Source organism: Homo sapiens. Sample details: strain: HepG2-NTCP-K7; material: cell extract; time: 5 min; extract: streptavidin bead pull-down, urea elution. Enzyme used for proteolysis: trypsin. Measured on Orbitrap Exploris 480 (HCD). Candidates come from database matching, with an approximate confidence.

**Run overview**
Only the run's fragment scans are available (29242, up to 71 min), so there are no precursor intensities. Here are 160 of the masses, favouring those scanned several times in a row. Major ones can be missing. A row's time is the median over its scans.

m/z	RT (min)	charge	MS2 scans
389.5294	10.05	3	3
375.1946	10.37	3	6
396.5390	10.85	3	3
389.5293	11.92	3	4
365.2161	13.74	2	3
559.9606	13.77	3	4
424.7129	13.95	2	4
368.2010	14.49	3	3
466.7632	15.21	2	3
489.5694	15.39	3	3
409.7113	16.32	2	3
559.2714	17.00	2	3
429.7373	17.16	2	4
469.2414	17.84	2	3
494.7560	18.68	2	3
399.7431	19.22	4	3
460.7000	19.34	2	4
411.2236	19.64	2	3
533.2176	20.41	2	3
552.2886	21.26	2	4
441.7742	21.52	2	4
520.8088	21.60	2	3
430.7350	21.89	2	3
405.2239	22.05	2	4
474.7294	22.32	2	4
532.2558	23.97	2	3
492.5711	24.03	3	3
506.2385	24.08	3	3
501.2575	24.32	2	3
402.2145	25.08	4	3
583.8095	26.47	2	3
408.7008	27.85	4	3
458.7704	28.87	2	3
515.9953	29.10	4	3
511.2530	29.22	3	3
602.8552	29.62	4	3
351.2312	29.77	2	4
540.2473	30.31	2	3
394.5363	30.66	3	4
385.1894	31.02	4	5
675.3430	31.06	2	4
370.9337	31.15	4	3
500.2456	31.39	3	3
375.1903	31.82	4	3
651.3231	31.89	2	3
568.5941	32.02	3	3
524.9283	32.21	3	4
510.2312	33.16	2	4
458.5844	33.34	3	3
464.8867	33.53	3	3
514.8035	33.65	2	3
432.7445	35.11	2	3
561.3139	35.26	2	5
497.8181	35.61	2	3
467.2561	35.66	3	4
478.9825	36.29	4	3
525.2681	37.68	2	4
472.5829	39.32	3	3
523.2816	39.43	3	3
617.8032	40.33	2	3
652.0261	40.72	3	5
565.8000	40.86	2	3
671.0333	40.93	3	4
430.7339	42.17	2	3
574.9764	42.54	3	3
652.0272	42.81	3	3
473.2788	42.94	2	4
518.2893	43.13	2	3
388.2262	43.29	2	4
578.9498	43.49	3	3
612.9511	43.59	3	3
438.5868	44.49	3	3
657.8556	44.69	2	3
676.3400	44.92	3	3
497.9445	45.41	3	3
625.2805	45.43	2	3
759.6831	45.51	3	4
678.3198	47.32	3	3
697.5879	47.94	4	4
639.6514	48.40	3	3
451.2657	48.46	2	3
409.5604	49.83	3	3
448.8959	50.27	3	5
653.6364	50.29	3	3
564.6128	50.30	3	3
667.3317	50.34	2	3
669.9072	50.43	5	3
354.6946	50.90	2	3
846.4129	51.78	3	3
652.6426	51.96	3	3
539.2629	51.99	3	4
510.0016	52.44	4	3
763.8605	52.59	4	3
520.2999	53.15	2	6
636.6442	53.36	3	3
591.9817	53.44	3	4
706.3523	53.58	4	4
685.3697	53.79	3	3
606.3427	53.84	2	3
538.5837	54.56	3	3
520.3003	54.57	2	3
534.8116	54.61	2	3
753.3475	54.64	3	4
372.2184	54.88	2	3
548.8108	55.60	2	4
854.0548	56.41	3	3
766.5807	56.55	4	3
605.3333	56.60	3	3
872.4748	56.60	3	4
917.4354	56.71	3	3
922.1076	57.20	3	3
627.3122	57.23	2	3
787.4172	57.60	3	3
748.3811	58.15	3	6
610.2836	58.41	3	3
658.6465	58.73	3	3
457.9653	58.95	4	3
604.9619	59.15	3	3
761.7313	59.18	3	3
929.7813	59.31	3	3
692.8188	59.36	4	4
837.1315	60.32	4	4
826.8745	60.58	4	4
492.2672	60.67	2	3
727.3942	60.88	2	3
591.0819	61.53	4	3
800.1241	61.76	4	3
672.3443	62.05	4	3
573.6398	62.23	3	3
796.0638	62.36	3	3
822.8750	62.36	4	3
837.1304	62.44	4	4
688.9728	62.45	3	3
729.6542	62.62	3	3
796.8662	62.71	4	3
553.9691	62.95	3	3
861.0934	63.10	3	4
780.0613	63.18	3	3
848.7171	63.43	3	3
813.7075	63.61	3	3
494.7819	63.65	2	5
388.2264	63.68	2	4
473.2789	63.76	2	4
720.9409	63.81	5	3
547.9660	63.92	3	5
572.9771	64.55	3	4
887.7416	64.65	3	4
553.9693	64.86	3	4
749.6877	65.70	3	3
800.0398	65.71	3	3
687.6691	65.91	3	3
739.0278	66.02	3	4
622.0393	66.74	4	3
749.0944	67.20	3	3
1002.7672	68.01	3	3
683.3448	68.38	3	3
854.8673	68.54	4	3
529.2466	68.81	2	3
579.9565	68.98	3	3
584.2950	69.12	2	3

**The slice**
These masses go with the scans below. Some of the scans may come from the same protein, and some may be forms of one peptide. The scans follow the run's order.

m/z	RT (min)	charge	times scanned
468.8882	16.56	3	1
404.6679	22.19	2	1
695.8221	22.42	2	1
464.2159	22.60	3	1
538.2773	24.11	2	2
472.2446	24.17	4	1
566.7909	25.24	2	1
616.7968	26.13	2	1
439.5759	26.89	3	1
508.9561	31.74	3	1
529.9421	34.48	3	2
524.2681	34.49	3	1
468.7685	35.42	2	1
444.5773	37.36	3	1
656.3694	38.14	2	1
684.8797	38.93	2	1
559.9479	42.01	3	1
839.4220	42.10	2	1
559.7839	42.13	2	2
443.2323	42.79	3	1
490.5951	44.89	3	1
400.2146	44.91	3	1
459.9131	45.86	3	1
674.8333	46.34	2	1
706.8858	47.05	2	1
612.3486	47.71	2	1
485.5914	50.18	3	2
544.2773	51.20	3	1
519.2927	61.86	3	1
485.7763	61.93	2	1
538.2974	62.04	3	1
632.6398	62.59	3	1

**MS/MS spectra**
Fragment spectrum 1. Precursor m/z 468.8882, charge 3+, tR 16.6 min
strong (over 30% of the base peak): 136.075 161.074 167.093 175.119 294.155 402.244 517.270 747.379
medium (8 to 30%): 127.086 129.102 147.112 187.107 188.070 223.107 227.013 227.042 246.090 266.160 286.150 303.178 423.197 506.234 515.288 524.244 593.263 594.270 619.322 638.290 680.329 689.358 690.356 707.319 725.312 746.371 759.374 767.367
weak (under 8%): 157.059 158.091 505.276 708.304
Fragment matches:
136.08  immonium Y
158.09  y(1)-NH3
167.09  a(1)
175.12  y(1)
266.16  a(2)
286.15  y(2)-NH3
294.16  b(2)
303.18  y(2)
402.24  y(3)
423.20  b(3)
506.23  b(4)-H2O
517.27  y(4)
524.24  b(4)
638.29  b(5)
680.33  y(5)
725.31  b(6)
767.37  y(6)
Possible identities:
- (cam)-HVETNSYDVQR (confidence 45%)
- H(cam)VETNSYDVQR (confidence 25%)
From: Villin-1 (VIL1, P09327), if the peptide is right

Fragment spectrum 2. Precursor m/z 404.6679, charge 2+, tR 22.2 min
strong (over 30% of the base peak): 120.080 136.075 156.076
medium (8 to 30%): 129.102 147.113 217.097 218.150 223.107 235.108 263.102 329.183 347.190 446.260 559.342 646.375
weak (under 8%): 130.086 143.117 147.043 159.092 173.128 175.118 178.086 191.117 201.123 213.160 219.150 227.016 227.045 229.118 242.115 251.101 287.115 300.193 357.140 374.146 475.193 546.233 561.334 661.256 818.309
Fragment matches:
120.08  immonium F
156.08  y(1)
235.11  a(2)
263.10  b(2)
287.12  y(2)
374.15  y(3)
475.19  y(4)
546.23  y(5)
661.26  y(6)
Possible identities:
- FDATSMH (confidence 99%)
From: Villin-1 (VIL1, P09327)

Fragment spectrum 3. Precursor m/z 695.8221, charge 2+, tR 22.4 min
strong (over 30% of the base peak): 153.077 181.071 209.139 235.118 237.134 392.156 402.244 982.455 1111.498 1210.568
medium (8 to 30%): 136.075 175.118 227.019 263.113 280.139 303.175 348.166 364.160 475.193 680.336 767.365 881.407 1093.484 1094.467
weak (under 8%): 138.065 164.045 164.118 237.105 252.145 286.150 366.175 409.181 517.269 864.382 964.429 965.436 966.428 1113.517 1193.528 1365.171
Fragment matches:
136.08  immonium Y
153.08  a(1)
175.12  y(1)
181.07  b(1)
252.15  a(2)
280.14  b(2)
286.15  y(2)-NH3
303.18  y(2)
402.24  y(3)
409.18  b(3)
517.27  y(4)
680.34  y(5)
767.37  y(6)
864.38  y(7)-NH3
881.41  y(7)
965.44  y(8)-NH3
982.46  y(8)
1093.48  y(9)-H2O
1094.47  y(9)-NH3
1111.50  y(9)
1193.53  y(10)-NH3
1210.57  y(10)
Possible identities:
- (carb)-HVETNSYDVQR (confidence 90%)
From: Villin-1 (VIL1, P09327)

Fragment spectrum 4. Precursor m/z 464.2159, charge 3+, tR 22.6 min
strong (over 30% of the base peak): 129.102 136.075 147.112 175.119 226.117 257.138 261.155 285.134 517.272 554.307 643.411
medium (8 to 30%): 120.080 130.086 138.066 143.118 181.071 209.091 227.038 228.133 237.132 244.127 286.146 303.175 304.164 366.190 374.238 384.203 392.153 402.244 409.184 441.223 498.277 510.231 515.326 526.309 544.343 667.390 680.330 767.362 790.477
The same neutral mass as scan 3, at another charge and at about the same time. Recurring here: that scan's b(1), b(3), y(1), y(2), y(3), y(4), y(5) and y(6).
Fragment matches:
136.08  immonium Y
175.12  y(1)
181.07  b(1)
286.15  y(2)-NH3
303.18  y(2)
402.24  y(3)
409.18  b(3)
510.23  b(4)
517.27  y(4)
680.33  y(5)
767.36  y(6)
Possible identities:
- (carb)-HVETNSYDVQR (confidence 85%)
From: Villin-1 (VIL1, P09327)

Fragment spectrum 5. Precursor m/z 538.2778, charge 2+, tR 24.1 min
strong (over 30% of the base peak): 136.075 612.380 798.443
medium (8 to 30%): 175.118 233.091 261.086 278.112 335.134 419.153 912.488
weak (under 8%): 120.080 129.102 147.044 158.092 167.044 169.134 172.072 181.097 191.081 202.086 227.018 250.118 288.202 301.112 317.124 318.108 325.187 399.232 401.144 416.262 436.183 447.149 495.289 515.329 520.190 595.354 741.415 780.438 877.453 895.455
Fragment matches:
136.08  immonium Y
158.09  y(1)-NH3
172.07  int. NG
175.12  y(1)
250.12  a(2)
261.09  b(2)-NH3
278.11  b(2)
288.20  y(2)
301.11  int. NGE
317.12  b(3)-H2O
318.11  b(3)-NH3
325.19  int. PVQ
335.13  b(3)
399.23  y(3)-NH3
416.26  y(3)
447.15  b(4)-NH3
515.33  y(4)
595.35  y(5)-NH3
612.38  y(5)
780.44  y(7)-H2O
798.44  y(7)
895.46  y(8)-NH3
912.49  y(8)
Possible identities:
- YNGEPVQIR (confidence 99%)
From: Villin-1 (VIL1, P09327)

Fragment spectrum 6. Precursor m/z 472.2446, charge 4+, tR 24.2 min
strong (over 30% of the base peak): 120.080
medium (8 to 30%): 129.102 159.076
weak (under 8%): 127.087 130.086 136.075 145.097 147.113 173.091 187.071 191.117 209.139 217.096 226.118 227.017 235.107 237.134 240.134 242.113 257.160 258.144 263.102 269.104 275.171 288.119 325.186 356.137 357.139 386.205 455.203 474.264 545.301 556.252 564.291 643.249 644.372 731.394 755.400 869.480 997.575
Fragment matches:
120.08  immonium F
129.10  y(1)-H2O
130.09  y(1)-NH3
145.10  int. AT-CO
147.11  y(1)
159.08  int. DA-CO
173.09  int. AT
187.07  int. DA
209.14  int. HV-CO
226.12  int. PQ
235.11  a(2)
237.13  int. HV
257.16  y(2)-H2O
258.14  y(2)-NH3
263.10  b(2)
269.10  int. MH
275.17  y(2)
288.12  int. DAT
325.19  int. PQV
356.14  int. SMH
386.21  y(3)-NH3
455.20  int. SMHV
474.26  y(4)
545.30  y(5)
644.37  y(6)
755.40  y(7)-NH3
869.48  y(8)
997.58  y(9)
Possible identities:
- FDATSMHVKPQVAAQQK (confidence 99%)
From: Villin-1 (VIL1, P09327)

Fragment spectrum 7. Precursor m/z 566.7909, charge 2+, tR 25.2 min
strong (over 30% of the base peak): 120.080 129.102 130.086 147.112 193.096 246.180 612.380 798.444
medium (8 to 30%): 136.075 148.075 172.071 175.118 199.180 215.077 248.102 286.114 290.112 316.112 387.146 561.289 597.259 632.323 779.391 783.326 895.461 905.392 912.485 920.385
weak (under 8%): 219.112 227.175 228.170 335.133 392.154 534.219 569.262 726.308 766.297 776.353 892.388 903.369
Relative to scan 5, this peptide measures about 57.03 Da heavier. Recurring here: that scan's y(1), y(5), y(7) and y(8). Moved by the same mass: that scan's b(2) to 335.13, b(3) to 392.15.
Fragment matches:
136.08  immonium Y
175.12  y(1)
193.10  a(1)
335.13  b(2)
392.15  b(3)
612.38  y(5)
798.44  y(7)
895.46  y(8)-NH3
912.49  y(8)
Possible identities:
- (cam)-YNGEPVQIR (confidence 85%)
From: Villin-1 (VIL1, P09327)

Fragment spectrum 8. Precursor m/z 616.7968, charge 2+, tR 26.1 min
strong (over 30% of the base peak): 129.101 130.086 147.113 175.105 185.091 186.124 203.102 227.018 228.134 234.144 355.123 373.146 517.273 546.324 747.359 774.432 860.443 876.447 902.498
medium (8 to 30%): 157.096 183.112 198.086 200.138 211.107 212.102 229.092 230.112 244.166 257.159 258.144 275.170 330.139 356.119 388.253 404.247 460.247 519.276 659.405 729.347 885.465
Fragment matches:
356.12  b(3)-NH3
373.15  b(3)
460.25  y(4)
517.27  y(5)
729.35  y(7)-H2O
747.36  y(7)
860.44  y(8)
Possible identities:
- (carb)-TNNLETGPSTR (confidence 40%)
From: Villin-1 (VIL1, P09327), if the peptide is right

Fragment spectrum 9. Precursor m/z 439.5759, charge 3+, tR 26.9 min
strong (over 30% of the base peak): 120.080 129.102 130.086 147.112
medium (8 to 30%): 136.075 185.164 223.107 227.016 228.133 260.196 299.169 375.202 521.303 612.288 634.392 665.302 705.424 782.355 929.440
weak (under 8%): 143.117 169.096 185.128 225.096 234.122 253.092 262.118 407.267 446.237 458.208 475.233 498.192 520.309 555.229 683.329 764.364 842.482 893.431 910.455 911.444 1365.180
Fragment matches:
120.08  b(3)-H2O++
129.10  y(1)-H2O
130.09  y(1)-NH3
147.11  y(1)
169.10  b(2)-NH3
185.13  int. AL
225.10  int. SH
228.13  int. LN
234.12  int. NF-CO
260.20  y(2)
262.12  int. NF
299.17  int. ALN
375.20  int. LNF
407.27  y(3)
446.24  int. ALNF
458.21  b(5)-NH3
475.23  b(5)
521.30  y(4)
612.29  b(6)
634.39  y(5)
683.33  b(7)
705.42  y(6)
842.48  y(7)
893.43  b(9)-NH3
910.46  b(9)
Possible identities:
- KGAMSHALNFIK (confidence 99%)
From: Villin-1 (VIL1, P09327)

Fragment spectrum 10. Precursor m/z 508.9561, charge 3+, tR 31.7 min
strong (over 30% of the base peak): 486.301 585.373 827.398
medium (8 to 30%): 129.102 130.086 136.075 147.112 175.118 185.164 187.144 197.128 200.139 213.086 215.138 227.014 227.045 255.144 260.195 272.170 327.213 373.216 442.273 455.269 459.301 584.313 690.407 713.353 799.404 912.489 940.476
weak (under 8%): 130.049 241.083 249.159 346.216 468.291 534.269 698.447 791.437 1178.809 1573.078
Fragment matches:
175.12  y(1)
187.14  int. IT-CO
197.13  int. IT-H2O
215.14  int. IT
255.14  y(2)-NH3
272.17  y(2)
327.21  b(2)
373.22  y(3)
455.27  b(3)
468.29  y(4)-H2O
486.30  y(4)
584.31  b(4)
585.37  y(5)
698.45  y(6)
713.35  b(5)
799.40  a(6)
827.40  b(6)
912.49  a(7)
940.48  b(7)
Possible identities:
- (cam)-RLQEENLVITPR (confidence 70%)
From: Villin-1 (VIL1, P09327), if the peptide is right

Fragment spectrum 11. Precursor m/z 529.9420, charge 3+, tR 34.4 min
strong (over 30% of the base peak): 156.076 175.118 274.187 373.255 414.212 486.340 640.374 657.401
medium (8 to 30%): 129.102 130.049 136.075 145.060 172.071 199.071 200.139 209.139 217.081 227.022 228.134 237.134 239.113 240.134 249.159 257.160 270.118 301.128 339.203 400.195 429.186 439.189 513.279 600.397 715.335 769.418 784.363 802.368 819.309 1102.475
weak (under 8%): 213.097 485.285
Fragment matches:
136.08  immonium Y
172.07  int. GN
175.12  y(1)
199.07  int. SE-H2O
200.14  int. NL-CO
209.14  int. HV-CO
217.08  int. SE
228.13  int. NL
237.13  int. HV
249.16  a(2)
257.16  y(2)-NH3
274.19  y(2)
301.13  int. YH
373.26  y(3)
400.20  int. YHV
414.21  b(3)
439.19  int. HVSD
485.29  a(4)
486.34  y(4)
513.28  b(4)
640.37  y(6)-NH3
657.40  y(6)
715.34  b(6)
769.42  y(7)-NH3
784.36  b(7)-H2O
802.37  b(7)
1102.48  b(10)
Possible identities:
- LYHVSDSEGNLVVR (confidence 99%)
From: Villin-1 (VIL1, P09327)

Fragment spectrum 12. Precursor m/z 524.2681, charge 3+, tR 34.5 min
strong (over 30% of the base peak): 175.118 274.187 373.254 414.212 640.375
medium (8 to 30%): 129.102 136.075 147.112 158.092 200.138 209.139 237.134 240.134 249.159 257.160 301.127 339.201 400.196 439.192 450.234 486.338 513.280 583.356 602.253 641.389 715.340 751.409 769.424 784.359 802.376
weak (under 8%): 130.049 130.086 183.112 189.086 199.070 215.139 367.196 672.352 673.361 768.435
Relative to scan 11, the neutral mass is about 17.02 Da lighter. Recurring here: that scan's b(3), b(4), b(6), b(7), y(1), y(2), y(3) and y(4). Shifted by that mass: that scan's y(6) to 640.38.
Fragment matches:
136.08  immonium Y
158.09  y(1)-NH3
175.12  y(1)
209.14  int. HV-CO
237.13  int. HV
249.16  a(2)
257.16  y(2)-NH3
274.19  y(2)
301.13  int. YH
367.20  int. GN(-nh3)LV
373.25  y(3)
400.20  int. YHV
414.21  b(3)
439.19  int. HVSD
486.34  y(4)
513.28  b(4)
583.36  y(5)
640.38  y(6)
715.34  b(6)
751.41  y(7)-H2O
769.42  y(7)
784.36  b(7)-H2O
802.38  b(7)
Possible identities:
- LYHVSDSEGN(-nh3)LVVR (confidence 75%)
From: Villin-1 (VIL1, P09327), if the peptide is right

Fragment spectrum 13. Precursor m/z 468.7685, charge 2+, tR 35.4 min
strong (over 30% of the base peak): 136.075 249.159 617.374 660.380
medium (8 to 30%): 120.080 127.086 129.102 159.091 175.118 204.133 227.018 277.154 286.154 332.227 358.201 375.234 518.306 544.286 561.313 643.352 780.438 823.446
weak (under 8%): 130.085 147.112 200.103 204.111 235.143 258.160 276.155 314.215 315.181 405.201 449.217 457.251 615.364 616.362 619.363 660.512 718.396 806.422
Fragment matches:
129.10  y(1)-H2O
130.09  y(1)-NH3
136.08  immonium Y
147.11  y(1)
159.09  immonium W
204.13  y(2)
249.16  a(2)
258.16  int. VW-CO
277.15  b(2)
286.15  int. VW
358.20  b(5)-H2O++
375.23  y(3)
449.22  int. YVW
457.25  int. VWK(carb)
544.29  b(4)-H2O
561.31  y(4)
643.35  y(5)-NH3
660.38  y(5)
806.42  y(6)-NH3
823.45  y(6)
Possible identities:
- IYVWK(carb)GK (confidence 80%)
From: Villin-1 (VIL1, P09327) (or a close relative), if the peptide is right

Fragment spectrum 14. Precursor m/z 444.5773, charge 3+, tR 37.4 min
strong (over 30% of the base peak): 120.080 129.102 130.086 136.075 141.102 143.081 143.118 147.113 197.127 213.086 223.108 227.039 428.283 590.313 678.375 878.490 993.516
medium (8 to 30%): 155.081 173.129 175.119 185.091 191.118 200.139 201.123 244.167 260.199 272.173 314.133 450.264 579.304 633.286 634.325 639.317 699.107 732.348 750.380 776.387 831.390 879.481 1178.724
Fragment matches:
129.10  y(1)-H2O
130.09  y(1)-NH3
143.08  b(2)
147.11  y(1)
260.20  y(2)
314.13  int. PDT
428.28  y(4)
579.30  y(5)
678.38  y(6)
878.49  y(8)
993.52  y(9)
Possible identities:
- AAVPDTVVEPALK plus a sodium ion in place of a proton (+21.982 Da), site not determined (confidence 90%)
From: Villin-1 (VIL1, P09327)

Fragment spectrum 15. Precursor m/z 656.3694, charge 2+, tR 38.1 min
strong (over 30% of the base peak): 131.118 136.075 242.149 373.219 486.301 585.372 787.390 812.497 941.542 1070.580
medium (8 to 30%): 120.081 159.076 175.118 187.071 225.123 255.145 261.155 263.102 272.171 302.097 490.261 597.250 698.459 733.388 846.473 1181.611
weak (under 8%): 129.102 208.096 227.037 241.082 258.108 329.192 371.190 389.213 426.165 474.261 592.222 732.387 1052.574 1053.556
Fragment matches:
175.12  y(1)
225.12  b(2)-NH3
242.15  b(2)
255.15  y(2)-NH3
258.11  int. QE
272.17  y(2)
371.19  b(3)
373.22  y(3)
486.30  y(4)
585.37  y(5)
597.25  b(5)-NH3
698.46  y(6)
812.50  y(7)
941.54  y(8)
1052.57  y(9)-H2O
1053.56  y(9)-NH3
1070.58  y(9)
1181.61  y(10)-NH3
Possible identities:
- LQEENLVITPR (confidence 99%)
From: Villin-1 (VIL1, P09327)
Looks chimeric with: ADDYIEITGAGGK (2+), giving b(2) 187.07, y(3) 261.16, b(3) 302.10, y(5) 389.21, y(6) 490.26, y(8) 732.39

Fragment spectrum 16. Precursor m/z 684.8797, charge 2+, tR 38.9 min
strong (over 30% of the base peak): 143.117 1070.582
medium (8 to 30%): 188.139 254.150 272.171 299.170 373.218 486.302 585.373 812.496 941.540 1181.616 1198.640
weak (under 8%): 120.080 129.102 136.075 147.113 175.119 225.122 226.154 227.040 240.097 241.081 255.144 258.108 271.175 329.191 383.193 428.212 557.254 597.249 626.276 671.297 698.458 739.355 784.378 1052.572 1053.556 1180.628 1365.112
Compared with scan 15, the neutral mass is about 57.02 Da heavier. Recurring here: scan 15's y(2), y(3), y(4), y(5), y(6), y(7), y(8) and y(9). Shifted by that mass: scan 15's b(2) to 299.17, b(3) to 428.21.
Fragment matches:
143.12  a(1)
175.12  y(1)
240.10  int. QE-H2O
255.14  y(2)-NH3
258.11  int. QE
271.18  a(2)
272.17  y(2)
299.17  b(2)
373.22  y(3)
428.21  b(3)
486.30  y(4)
557.25  b(4)
585.37  y(5)
671.30  b(5)
698.46  y(6)
784.38  b(6)
812.50  y(7)
941.54  y(8)
1052.57  y(9)-H2O
1053.56  y(9)-NH3
1070.58  y(9)
1180.63  y(10)-H2O
1181.62  y(10)-NH3
1198.64  y(10)
Possible identities:
- (cam)-LQEENLVITPR (confidence 75%)
From: Villin-1 (VIL1, P09327), if the peptide is right

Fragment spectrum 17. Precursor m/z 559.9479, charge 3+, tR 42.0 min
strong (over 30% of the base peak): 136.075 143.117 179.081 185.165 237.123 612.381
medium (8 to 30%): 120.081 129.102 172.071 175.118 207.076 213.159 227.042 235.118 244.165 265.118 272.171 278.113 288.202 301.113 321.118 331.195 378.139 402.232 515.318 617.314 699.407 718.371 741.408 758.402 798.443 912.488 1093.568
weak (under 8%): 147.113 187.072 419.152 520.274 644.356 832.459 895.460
Fragment matches:
129.10  y(1)-H2O
136.08  immonium Y
147.11  y(1)
237.12  a(2)
244.17  y(2)
265.12  b(2)
301.11  int. GEN
331.20  y(3)
402.23  y(4)
515.32  y(5)
520.27  b(5)
644.36  y(6)
758.40  y(7)
Possible identities:
- TYVGVVDGENELASPK (confidence 99%)
From: Villin-1 (VIL1, P09327)

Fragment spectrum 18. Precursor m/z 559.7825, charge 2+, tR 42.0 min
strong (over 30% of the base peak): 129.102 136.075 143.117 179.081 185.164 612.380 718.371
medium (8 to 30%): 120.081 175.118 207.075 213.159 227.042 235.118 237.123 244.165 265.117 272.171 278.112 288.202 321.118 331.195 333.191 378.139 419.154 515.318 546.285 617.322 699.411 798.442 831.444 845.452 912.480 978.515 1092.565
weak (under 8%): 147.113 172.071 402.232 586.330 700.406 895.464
Compared with scan 7, the neutral mass is about 14.02 Da lighter. The peaks in common include that scan's y(1), y(5), y(7) and y(8). Shifted by that mass: scan 7's b(2) to 321.12, b(3) to 378.14.
Fragment matches:
136.08  immonium Y
172.07  int. NG
175.12  y(1)
179.08  a(1)
207.08  b(1)
288.20  y(2)
321.12  b(2)
378.14  b(3)
612.38  y(5)
798.44  y(7)
895.46  y(8)-NH3
912.48  y(8)
Possible identities:
- (carb)-YNGEPVQIR (confidence 90%)
From: Villin-1 (VIL1, P09327)

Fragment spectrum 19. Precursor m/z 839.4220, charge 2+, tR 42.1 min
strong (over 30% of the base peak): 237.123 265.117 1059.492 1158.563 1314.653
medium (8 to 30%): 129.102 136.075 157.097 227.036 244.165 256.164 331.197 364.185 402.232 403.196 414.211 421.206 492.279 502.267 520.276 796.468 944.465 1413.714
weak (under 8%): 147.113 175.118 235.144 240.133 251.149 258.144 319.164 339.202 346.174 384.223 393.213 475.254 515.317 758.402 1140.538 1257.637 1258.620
The same neutral mass as scan 17, at another charge and at about the same time. The peaks in common include that scan's b(2), b(5), y(1), y(2), y(3), y(4), y(5) and y(7).
Fragment matches:
129.10  y(1)-H2O
136.08  immonium Y
147.11  y(1)
157.10  int. VG
237.12  a(2)
244.17  y(2)
256.16  int. VGV
265.12  b(2)
331.20  y(3)
346.17  b(3)-H2O
364.19  b(3)
384.22  y(4)-H2O
393.21  a(4)
402.23  y(4)
403.20  b(4)-H2O
421.21  b(4)
492.28  a(5)
502.27  b(5)-H2O
515.32  y(5)
520.28  b(5)
758.40  y(7)
944.47  y(9)
1059.49  y(10)
1158.56  y(11)
1257.64  y(12)
1314.65  y(13)
1413.71  y(14)
Possible identities:
- TYVGVVDGENELASPK (confidence 99%)
From: Villin-1 (VIL1, P09327)

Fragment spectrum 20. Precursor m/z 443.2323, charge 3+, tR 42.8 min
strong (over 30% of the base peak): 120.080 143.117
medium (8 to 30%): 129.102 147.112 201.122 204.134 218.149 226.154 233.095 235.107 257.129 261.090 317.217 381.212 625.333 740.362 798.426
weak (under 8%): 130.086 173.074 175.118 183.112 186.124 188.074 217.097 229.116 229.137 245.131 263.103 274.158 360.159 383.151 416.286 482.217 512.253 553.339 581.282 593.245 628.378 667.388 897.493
Fragment matches:
129.10  y(1)-H2O
130.09  y(1)-NH3
143.12  a(1)
147.11  y(1)
186.12  y(2)-H2O
201.12  int. EV-CO
204.13  y(2)
229.12  int. EV
233.10  int. ME-CO
261.09  int. ME
274.16  a(2)
317.22  y(3)
360.16  int. MEV
383.15  int. MNH
416.29  y(4)
482.22  int. VMNH
512.25  b(4)-H2O
553.34  y(5)
667.39  y(6)
798.43  y(7)
897.49  y(8)
Possible identities:
- (cam)-LMEVMNHVLGK (confidence 70%)
From: Villin-1 (VIL1, P09327), if the peptide is right

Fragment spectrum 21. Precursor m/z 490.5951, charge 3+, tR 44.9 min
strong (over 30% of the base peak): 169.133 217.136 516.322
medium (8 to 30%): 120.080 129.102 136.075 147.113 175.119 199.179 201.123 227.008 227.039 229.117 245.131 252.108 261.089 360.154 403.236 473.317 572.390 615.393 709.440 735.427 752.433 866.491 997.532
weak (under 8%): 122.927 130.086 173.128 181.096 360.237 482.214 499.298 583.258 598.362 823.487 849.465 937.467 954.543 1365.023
Fragment matches:
175.12  y(1)
217.14  a(2)
245.13  b(2)
360.15  int. MEV
403.24  y(3)
482.21  int. VMNH
499.30  y(4)-NH3
516.32  y(4)
598.36  y(5)-NH3
615.39  y(5)
735.43  y(6)-NH3
849.47  y(7)-NH3
866.49  y(7)
997.53  y(8)
Possible identities:
- LMEVMNHVLGK(carb)R (confidence 85%)
From: Villin-1 (VIL1, P09327)

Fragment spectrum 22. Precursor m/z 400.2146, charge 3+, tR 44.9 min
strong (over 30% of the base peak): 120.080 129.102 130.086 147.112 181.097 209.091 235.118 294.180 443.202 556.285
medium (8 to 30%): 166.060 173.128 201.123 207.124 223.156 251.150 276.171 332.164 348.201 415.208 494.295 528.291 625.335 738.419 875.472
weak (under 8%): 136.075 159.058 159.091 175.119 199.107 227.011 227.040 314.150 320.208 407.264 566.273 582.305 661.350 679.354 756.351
Fragment matches:
120.08  immonium F
129.10  y(1)-H2O
130.09  y(1)-NH3
147.11  y(1)
173.13  int. SI-CO
199.11  a(2)
201.12  int. SI
207.12  int. PH-CO
209.09  b(2)-H2O
223.16  int. HL-CO
235.12  int. PH
251.15  int. HL
276.17  y(2)-H2O
294.18  y(2)
314.15  int. LMS-H2O
332.16  int. LMS
348.20  int. PHL
407.26  y(3)
443.20  b(4)-H2O
494.30  y(4)
556.29  b(5)-H2O
566.27  int. PHLMS
625.34  y(5)
679.35  int. PHLMSI
738.42  y(6)
875.47  y(7)
Possible identities:
- EPPHLMSIFK (confidence 99%)
From: Villin-1 (VIL1, P09327)

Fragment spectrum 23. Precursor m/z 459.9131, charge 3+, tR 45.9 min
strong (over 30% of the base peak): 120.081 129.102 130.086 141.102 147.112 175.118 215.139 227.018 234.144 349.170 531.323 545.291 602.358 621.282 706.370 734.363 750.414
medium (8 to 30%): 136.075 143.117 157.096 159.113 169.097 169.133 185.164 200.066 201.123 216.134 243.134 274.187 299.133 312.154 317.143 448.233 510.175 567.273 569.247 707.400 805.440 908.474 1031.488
Fragment matches:
129.10  y(1)-H2O
130.09  y(1)-NH3
147.11  y(1)
215.14  a(2)
216.13  y(2)-H2O
234.14  y(2)
243.13  b(2)
312.15  int. PVD
349.17  y(3)
448.23  y(4)
545.29  y(5)
621.28  b(5)
706.37  a(6)
734.36  b(6)
908.47  y(8)
Possible identities:
- IENLELVPVDSK and a sodium ion in place of a proton (+21.982 Da), position not fixed by the fragments (confidence 90%)
From: Villin-1 (VIL1, P09327)

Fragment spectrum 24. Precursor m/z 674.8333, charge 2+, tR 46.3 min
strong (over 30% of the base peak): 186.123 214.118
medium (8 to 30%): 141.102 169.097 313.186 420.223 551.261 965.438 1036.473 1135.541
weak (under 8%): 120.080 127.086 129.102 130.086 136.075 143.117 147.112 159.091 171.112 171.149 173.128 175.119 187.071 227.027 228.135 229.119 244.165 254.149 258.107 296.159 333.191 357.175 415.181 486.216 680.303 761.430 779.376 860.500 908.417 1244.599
Fragment matches:
129.10  y(1)-H2O
130.09  y(1)-NH3
143.12  int. VA-CO
147.11  y(1)
159.09  immonium W
171.11  int. VA
186.12  a(2)
187.07  int. GE
214.12  b(2)
228.14  int. VAG
229.12  int. EV
258.11  int. AGE
296.16  b(3)-NH3
313.19  b(3)
333.19  y(2)
357.18  int. VAGE
415.18  int. GEVE
420.22  y(3)
551.26  y(4)
680.30  y(5)
779.38  y(6)
908.42  y(7)
965.44  y(8)
1036.47  y(9)
1135.54  y(10)
Possible identities:
- NVVAGEVEMSWK (confidence 99%)
From: Villin-1 (VIL1, P09327)

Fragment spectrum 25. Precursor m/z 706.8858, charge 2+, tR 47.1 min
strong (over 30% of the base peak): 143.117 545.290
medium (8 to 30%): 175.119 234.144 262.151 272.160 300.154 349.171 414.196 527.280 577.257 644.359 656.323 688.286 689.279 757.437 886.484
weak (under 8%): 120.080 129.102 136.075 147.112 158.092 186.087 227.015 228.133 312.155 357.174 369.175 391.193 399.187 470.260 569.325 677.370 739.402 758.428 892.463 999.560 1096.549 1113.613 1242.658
Against scan 23, the neutral mass is about 35.04 Da heavier. Recurring here: scan 23's y(1), y(2), y(3) and y(5). Moved by the same mass: scan 23's b(5) to 656.32.
Fragment matches:
129.10  y(1)-H2O
143.12  a(1)
147.11  y(1)
228.13  int. NL
234.14  y(2)
272.16  a(2)
300.15  b(2)
312.16  int. PVD
349.17  y(3)
357.17  int. ENL
399.19  int. PVDS
414.20  b(3)
470.26  int. NLEL
527.28  b(4)
545.29  y(5)
644.36  y(6)
656.32  b(5)
757.44  y(7)
886.48  y(8)
999.56  y(9)
1113.61  y(10)
1242.66  y(11)
Possible identities:
- (cam)-IENLELVPVDSK (confidence 90%)
From: Villin-1 (VIL1, P09327)

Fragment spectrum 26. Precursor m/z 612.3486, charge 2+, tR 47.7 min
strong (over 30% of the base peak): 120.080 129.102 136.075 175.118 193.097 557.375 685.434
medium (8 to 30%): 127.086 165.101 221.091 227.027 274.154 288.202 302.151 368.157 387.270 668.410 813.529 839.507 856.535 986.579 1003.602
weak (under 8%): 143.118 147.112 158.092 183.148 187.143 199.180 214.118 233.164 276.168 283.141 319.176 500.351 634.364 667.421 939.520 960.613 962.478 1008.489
Fragment matches:
120.08  immonium F
136.08  immonium Y
158.09  y(1)-NH3
175.12  y(1)
193.10  a(2)
221.09  b(2)
288.20  y(2)
319.18  int. FK(carb)
368.16  b(3)
387.27  y(3)
500.35  y(4)
557.38  y(5)
668.41  y(6)-NH3
685.43  y(6)
839.51  y(7)-NH3
856.54  y(7)
986.58  y(8)-NH3
1003.60  y(8)
Possible identities:
- GYFK(carb)QGLVIR (confidence 90%)
From: Villin-1 (VIL1, P09327)

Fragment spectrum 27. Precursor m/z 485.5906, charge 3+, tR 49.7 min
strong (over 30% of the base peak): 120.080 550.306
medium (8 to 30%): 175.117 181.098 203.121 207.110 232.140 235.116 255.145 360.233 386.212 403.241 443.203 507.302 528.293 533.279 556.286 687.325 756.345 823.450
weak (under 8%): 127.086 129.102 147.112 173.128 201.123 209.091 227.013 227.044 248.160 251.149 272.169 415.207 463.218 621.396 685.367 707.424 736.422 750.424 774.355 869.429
Fragment matches:
120.08  immonium F
173.13  int. SI-CO
175.12  y(1)
201.12  int. SI
209.09  b(2)-H2O
232.14  y(2)
235.12  int. PH
251.15  int. HL
386.21  y(3)-NH3
403.24  y(3)
443.20  b(4)-H2O
533.28  y(4)-NH3
550.31  y(4)
556.29  b(5)-H2O
687.33  b(6)-H2O
750.42  y(6)
774.36  b(7)-H2O
Possible identities:
- EPPHLMSIFK(carb)GR (confidence 40%)
From: Villin-1 (VIL1, P09327), if the peptide is right

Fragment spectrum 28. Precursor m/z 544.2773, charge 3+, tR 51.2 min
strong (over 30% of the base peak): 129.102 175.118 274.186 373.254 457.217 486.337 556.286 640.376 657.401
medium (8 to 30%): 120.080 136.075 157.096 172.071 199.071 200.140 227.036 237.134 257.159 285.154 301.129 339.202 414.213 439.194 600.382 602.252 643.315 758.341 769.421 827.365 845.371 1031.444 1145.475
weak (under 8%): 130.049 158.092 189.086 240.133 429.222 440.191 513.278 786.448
Relative to scan 11, the neutral mass is about 43.01 Da heavier. Recurring here: that scan's y(1), y(2), y(3), y(4) and y(6). Moved by the same mass: that scan's b(3) to 457.22, b(4) to 556.29, b(6) to 758.34, b(7) to 845.37, b(10) to 1145.48.
Fragment matches:
129.10  a(1)
136.08  immonium Y
157.10  b(1)
158.09  y(1)-NH3
172.07  int. GN
175.12  y(1)
237.13  int. HV
257.16  y(2)-NH3
274.19  y(2)
285.15  int. GNL
301.13  int. YH
373.25  y(3)
429.22  a(3)
439.19  int. HVSD
457.22  b(3)
486.34  y(4)
556.29  b(4)
600.38  y(5)
640.38  y(6)-NH3
643.32  b(5)
657.40  y(6)
758.34  b(6)
769.42  y(7)-NH3
786.45  y(7)
827.37  b(7)-H2O
845.37  b(7)
1031.44  b(9)
1145.48  b(10)
Possible identities:
- (carb)-LYHVSDSEGNLVVR (confidence 90%)
From: Villin-1 (VIL1, P09327)

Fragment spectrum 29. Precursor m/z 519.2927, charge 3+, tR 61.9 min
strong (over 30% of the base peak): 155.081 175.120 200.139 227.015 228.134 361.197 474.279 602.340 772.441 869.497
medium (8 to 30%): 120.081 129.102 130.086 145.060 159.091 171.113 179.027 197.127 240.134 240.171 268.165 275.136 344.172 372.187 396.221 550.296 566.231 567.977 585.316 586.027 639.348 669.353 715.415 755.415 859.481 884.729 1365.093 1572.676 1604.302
Fragment matches:
145.06  b(2)
155.08  int. PG
159.09  immonium W
171.11  int. GL
175.12  y(1)
200.14  int. LN-CO
228.13  int. LN
240.13  b(3)-H2O
268.17  int. PGL
344.17  y(2)-NH3
361.20  y(2)
372.19  b(4)
396.22  int. PGLQ
474.28  y(3)
585.32  y(4)-NH3
602.34  y(4)
669.35  b(7)-H2O
715.42  y(5)
755.42  y(6)-NH3
772.44  y(6)
869.50  y(7)
Possible identities:
- GSLNITTPGLQIWR (confidence 99%)
From: Villin-1 (VIL1, P09327)

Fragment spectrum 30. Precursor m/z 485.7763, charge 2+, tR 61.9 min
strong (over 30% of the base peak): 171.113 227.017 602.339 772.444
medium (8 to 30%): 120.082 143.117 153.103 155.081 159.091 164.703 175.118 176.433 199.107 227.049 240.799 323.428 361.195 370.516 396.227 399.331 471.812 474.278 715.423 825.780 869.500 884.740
Against scan 29, the neutral mass is about 585.32 Da lighter. Recurring here: scan 29's y(1), y(2), y(3), y(4), y(5), y(6) and y(7).
Fragment matches:
155.08  int. PG
159.09  immonium W
171.11  a(2)
175.12  y(1)
199.11  b(2)
361.20  y(2)
474.28  y(3)
602.34  y(4)
715.42  y(5)
772.44  y(6)
869.50  y(7)
Possible identities:
- TPGLQIWR (confidence 99%)
From: Villin-1 (VIL1, P09327)

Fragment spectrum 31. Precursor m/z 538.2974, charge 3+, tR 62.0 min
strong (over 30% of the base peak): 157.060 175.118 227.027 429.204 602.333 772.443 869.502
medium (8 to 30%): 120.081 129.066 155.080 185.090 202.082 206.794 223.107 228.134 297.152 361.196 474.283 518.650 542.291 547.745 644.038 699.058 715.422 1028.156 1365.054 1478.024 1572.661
Against scan 29, this peptide measures about 57.01 Da heavier. The peaks in common include that scan's y(1), y(2), y(3), y(4), y(5), y(6) and y(7). Moved by the same mass: that scan's b(4) to 429.20.
Fragment matches:
155.08  int. PG
175.12  y(1)
202.08  b(2)
228.13  int. LN
297.15  b(3)-H2O
361.20  y(2)
429.20  b(4)
474.28  y(3)
542.29  b(5)
602.33  y(4)
715.42  y(5)
772.44  y(6)
869.50  y(7)
Possible identities:
- (cam)-GSLNITTPGLQIWR (confidence 75%)
From: Villin-1 (VIL1, P09327), if the peptide is right

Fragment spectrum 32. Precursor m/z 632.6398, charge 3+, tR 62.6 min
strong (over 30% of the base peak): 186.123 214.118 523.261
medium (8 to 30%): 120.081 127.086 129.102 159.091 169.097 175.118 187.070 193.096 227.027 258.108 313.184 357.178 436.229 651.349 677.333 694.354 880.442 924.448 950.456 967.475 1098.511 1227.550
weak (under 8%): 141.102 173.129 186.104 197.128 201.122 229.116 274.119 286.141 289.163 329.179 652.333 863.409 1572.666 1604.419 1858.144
Relative to scan 24, the neutral mass is about 547.25 Da heavier. Recurring here: scan 24's b(2) and b(3). Shifted by that mass: that scan's y(1) to 694.35 (y(5) here), y(2) to 880.44 (y(6) here), y(3) to 967.48 (y(7) here), y(4) to 1098.51 (y(8) here), y(5) to 1227.55 (y(9) here).
Fragment matches:
120.08  immonium F
159.09  immonium W
175.12  y(1)
186.12  a(2)
187.07  int. GE
201.12  int. EV-CO
214.12  b(2)
229.12  int. EV
258.11  int. AGE
274.12  int. SW
286.14  int. GEV
289.16  y(2)
313.18  b(3)
357.18  int. VAGE
436.23  y(3)
523.26  y(4)
651.35  b(7)-H2O
652.33  b(7)-NH3
677.33  y(5)-NH3
694.35  y(5)
863.41  y(6)-NH3
880.44  y(6)
950.46  y(7)-NH3
967.48  y(7)
1098.51  y(8)
1227.55  y(9)
Possible identities:
- NVVAGEVEMSWK(carb)SFNR (confidence 90%)
From: Villin-1 (VIL1, P09327)

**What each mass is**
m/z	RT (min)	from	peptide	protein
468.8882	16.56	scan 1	(cam)-HVETNSYDVQR (only a guess)	VIL1, if the peptide is right
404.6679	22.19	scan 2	FDATSMH	VIL1
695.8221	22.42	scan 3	(carb)-HVETNSYDVQR	VIL1
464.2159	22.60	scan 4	(carb)-HVETNSYDVQR	VIL1
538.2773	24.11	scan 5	YNGEPVQIR	VIL1
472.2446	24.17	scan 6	FDATSMHVKPQVAAQQK	VIL1
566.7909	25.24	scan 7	(cam)-YNGEPVQIR	VIL1
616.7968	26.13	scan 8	(carb)-TNNLETGPSTR (only a guess)	VIL1, if the peptide is right
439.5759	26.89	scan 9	KGAMSHALNFIK	VIL1
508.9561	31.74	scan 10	(cam)-RLQEENLVITPR (uncertain)	VIL1, if the peptide is right
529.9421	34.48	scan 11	LYHVSDSEGNLVVR	VIL1
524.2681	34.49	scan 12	LYHVSDSEGN(-nh3)LVVR (uncertain)	VIL1, if the peptide is right
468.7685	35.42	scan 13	IYVWK(carb)GK (uncertain)	VIL1 (or a close relative), if the peptide is right
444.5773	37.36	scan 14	AAVPDTVVEPALK + a sodium ion in place of a proton (+21.982 Da) (site open)	VIL1
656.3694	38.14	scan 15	LQEENLVITPR	VIL1
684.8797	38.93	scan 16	(cam)-LQEENLVITPR (uncertain)	VIL1, if the peptide is right
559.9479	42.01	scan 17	TYVGVVDGENELASPK	VIL1
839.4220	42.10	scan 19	TYVGVVDGENELASPK	VIL1
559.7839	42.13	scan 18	(carb)-YNGEPVQIR	VIL1
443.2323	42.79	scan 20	(cam)-LMEVMNHVLGK (uncertain)	VIL1, if the peptide is right
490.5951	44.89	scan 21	LMEVMNHVLGK(carb)R	VIL1
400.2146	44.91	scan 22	EPPHLMSIFK	VIL1
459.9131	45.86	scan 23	IENLELVPVDSK + a sodium ion in place of a proton (+21.982 Da) (site open)	VIL1
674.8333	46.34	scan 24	NVVAGEVEMSWK	VIL1
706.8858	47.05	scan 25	(cam)-IENLELVPVDSK	VIL1
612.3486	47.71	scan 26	GYFK(carb)QGLVIR	VIL1
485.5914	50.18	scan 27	EPPHLMSIFK(carb)GR (only a guess)	VIL1, if the peptide is right
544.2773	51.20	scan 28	(carb)-LYHVSDSEGNLVVR	VIL1
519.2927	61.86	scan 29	GSLNITTPGLQIWR	VIL1
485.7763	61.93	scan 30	TPGLQIWR	VIL1
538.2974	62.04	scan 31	(cam)-GSLNITTPGLQIWR (uncertain)	VIL1, if the peptide is right
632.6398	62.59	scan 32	NVVAGEVEMSWK(carb)SFNR	VIL1

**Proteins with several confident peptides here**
- Scans 2, 3, 4, 5, 6, 7, 9, 11, 14, 15, 17, 18, 19, 21, 22, 23, 24, 25, 26, 28, 29, 30 and 32: 17 peptides of Villin-1 (VIL1, P09327). These scans cover residues 10-23, 109-118, 128-138, 147-162, 206-233, 238-250, 255-268, 309-320, 375-391, 405-416, 470-478, 484-493 and 610-620 of its 827 residues. Scans 1, 8, 10, 12, 13, 16, 20, 27 and 31 may belong here too.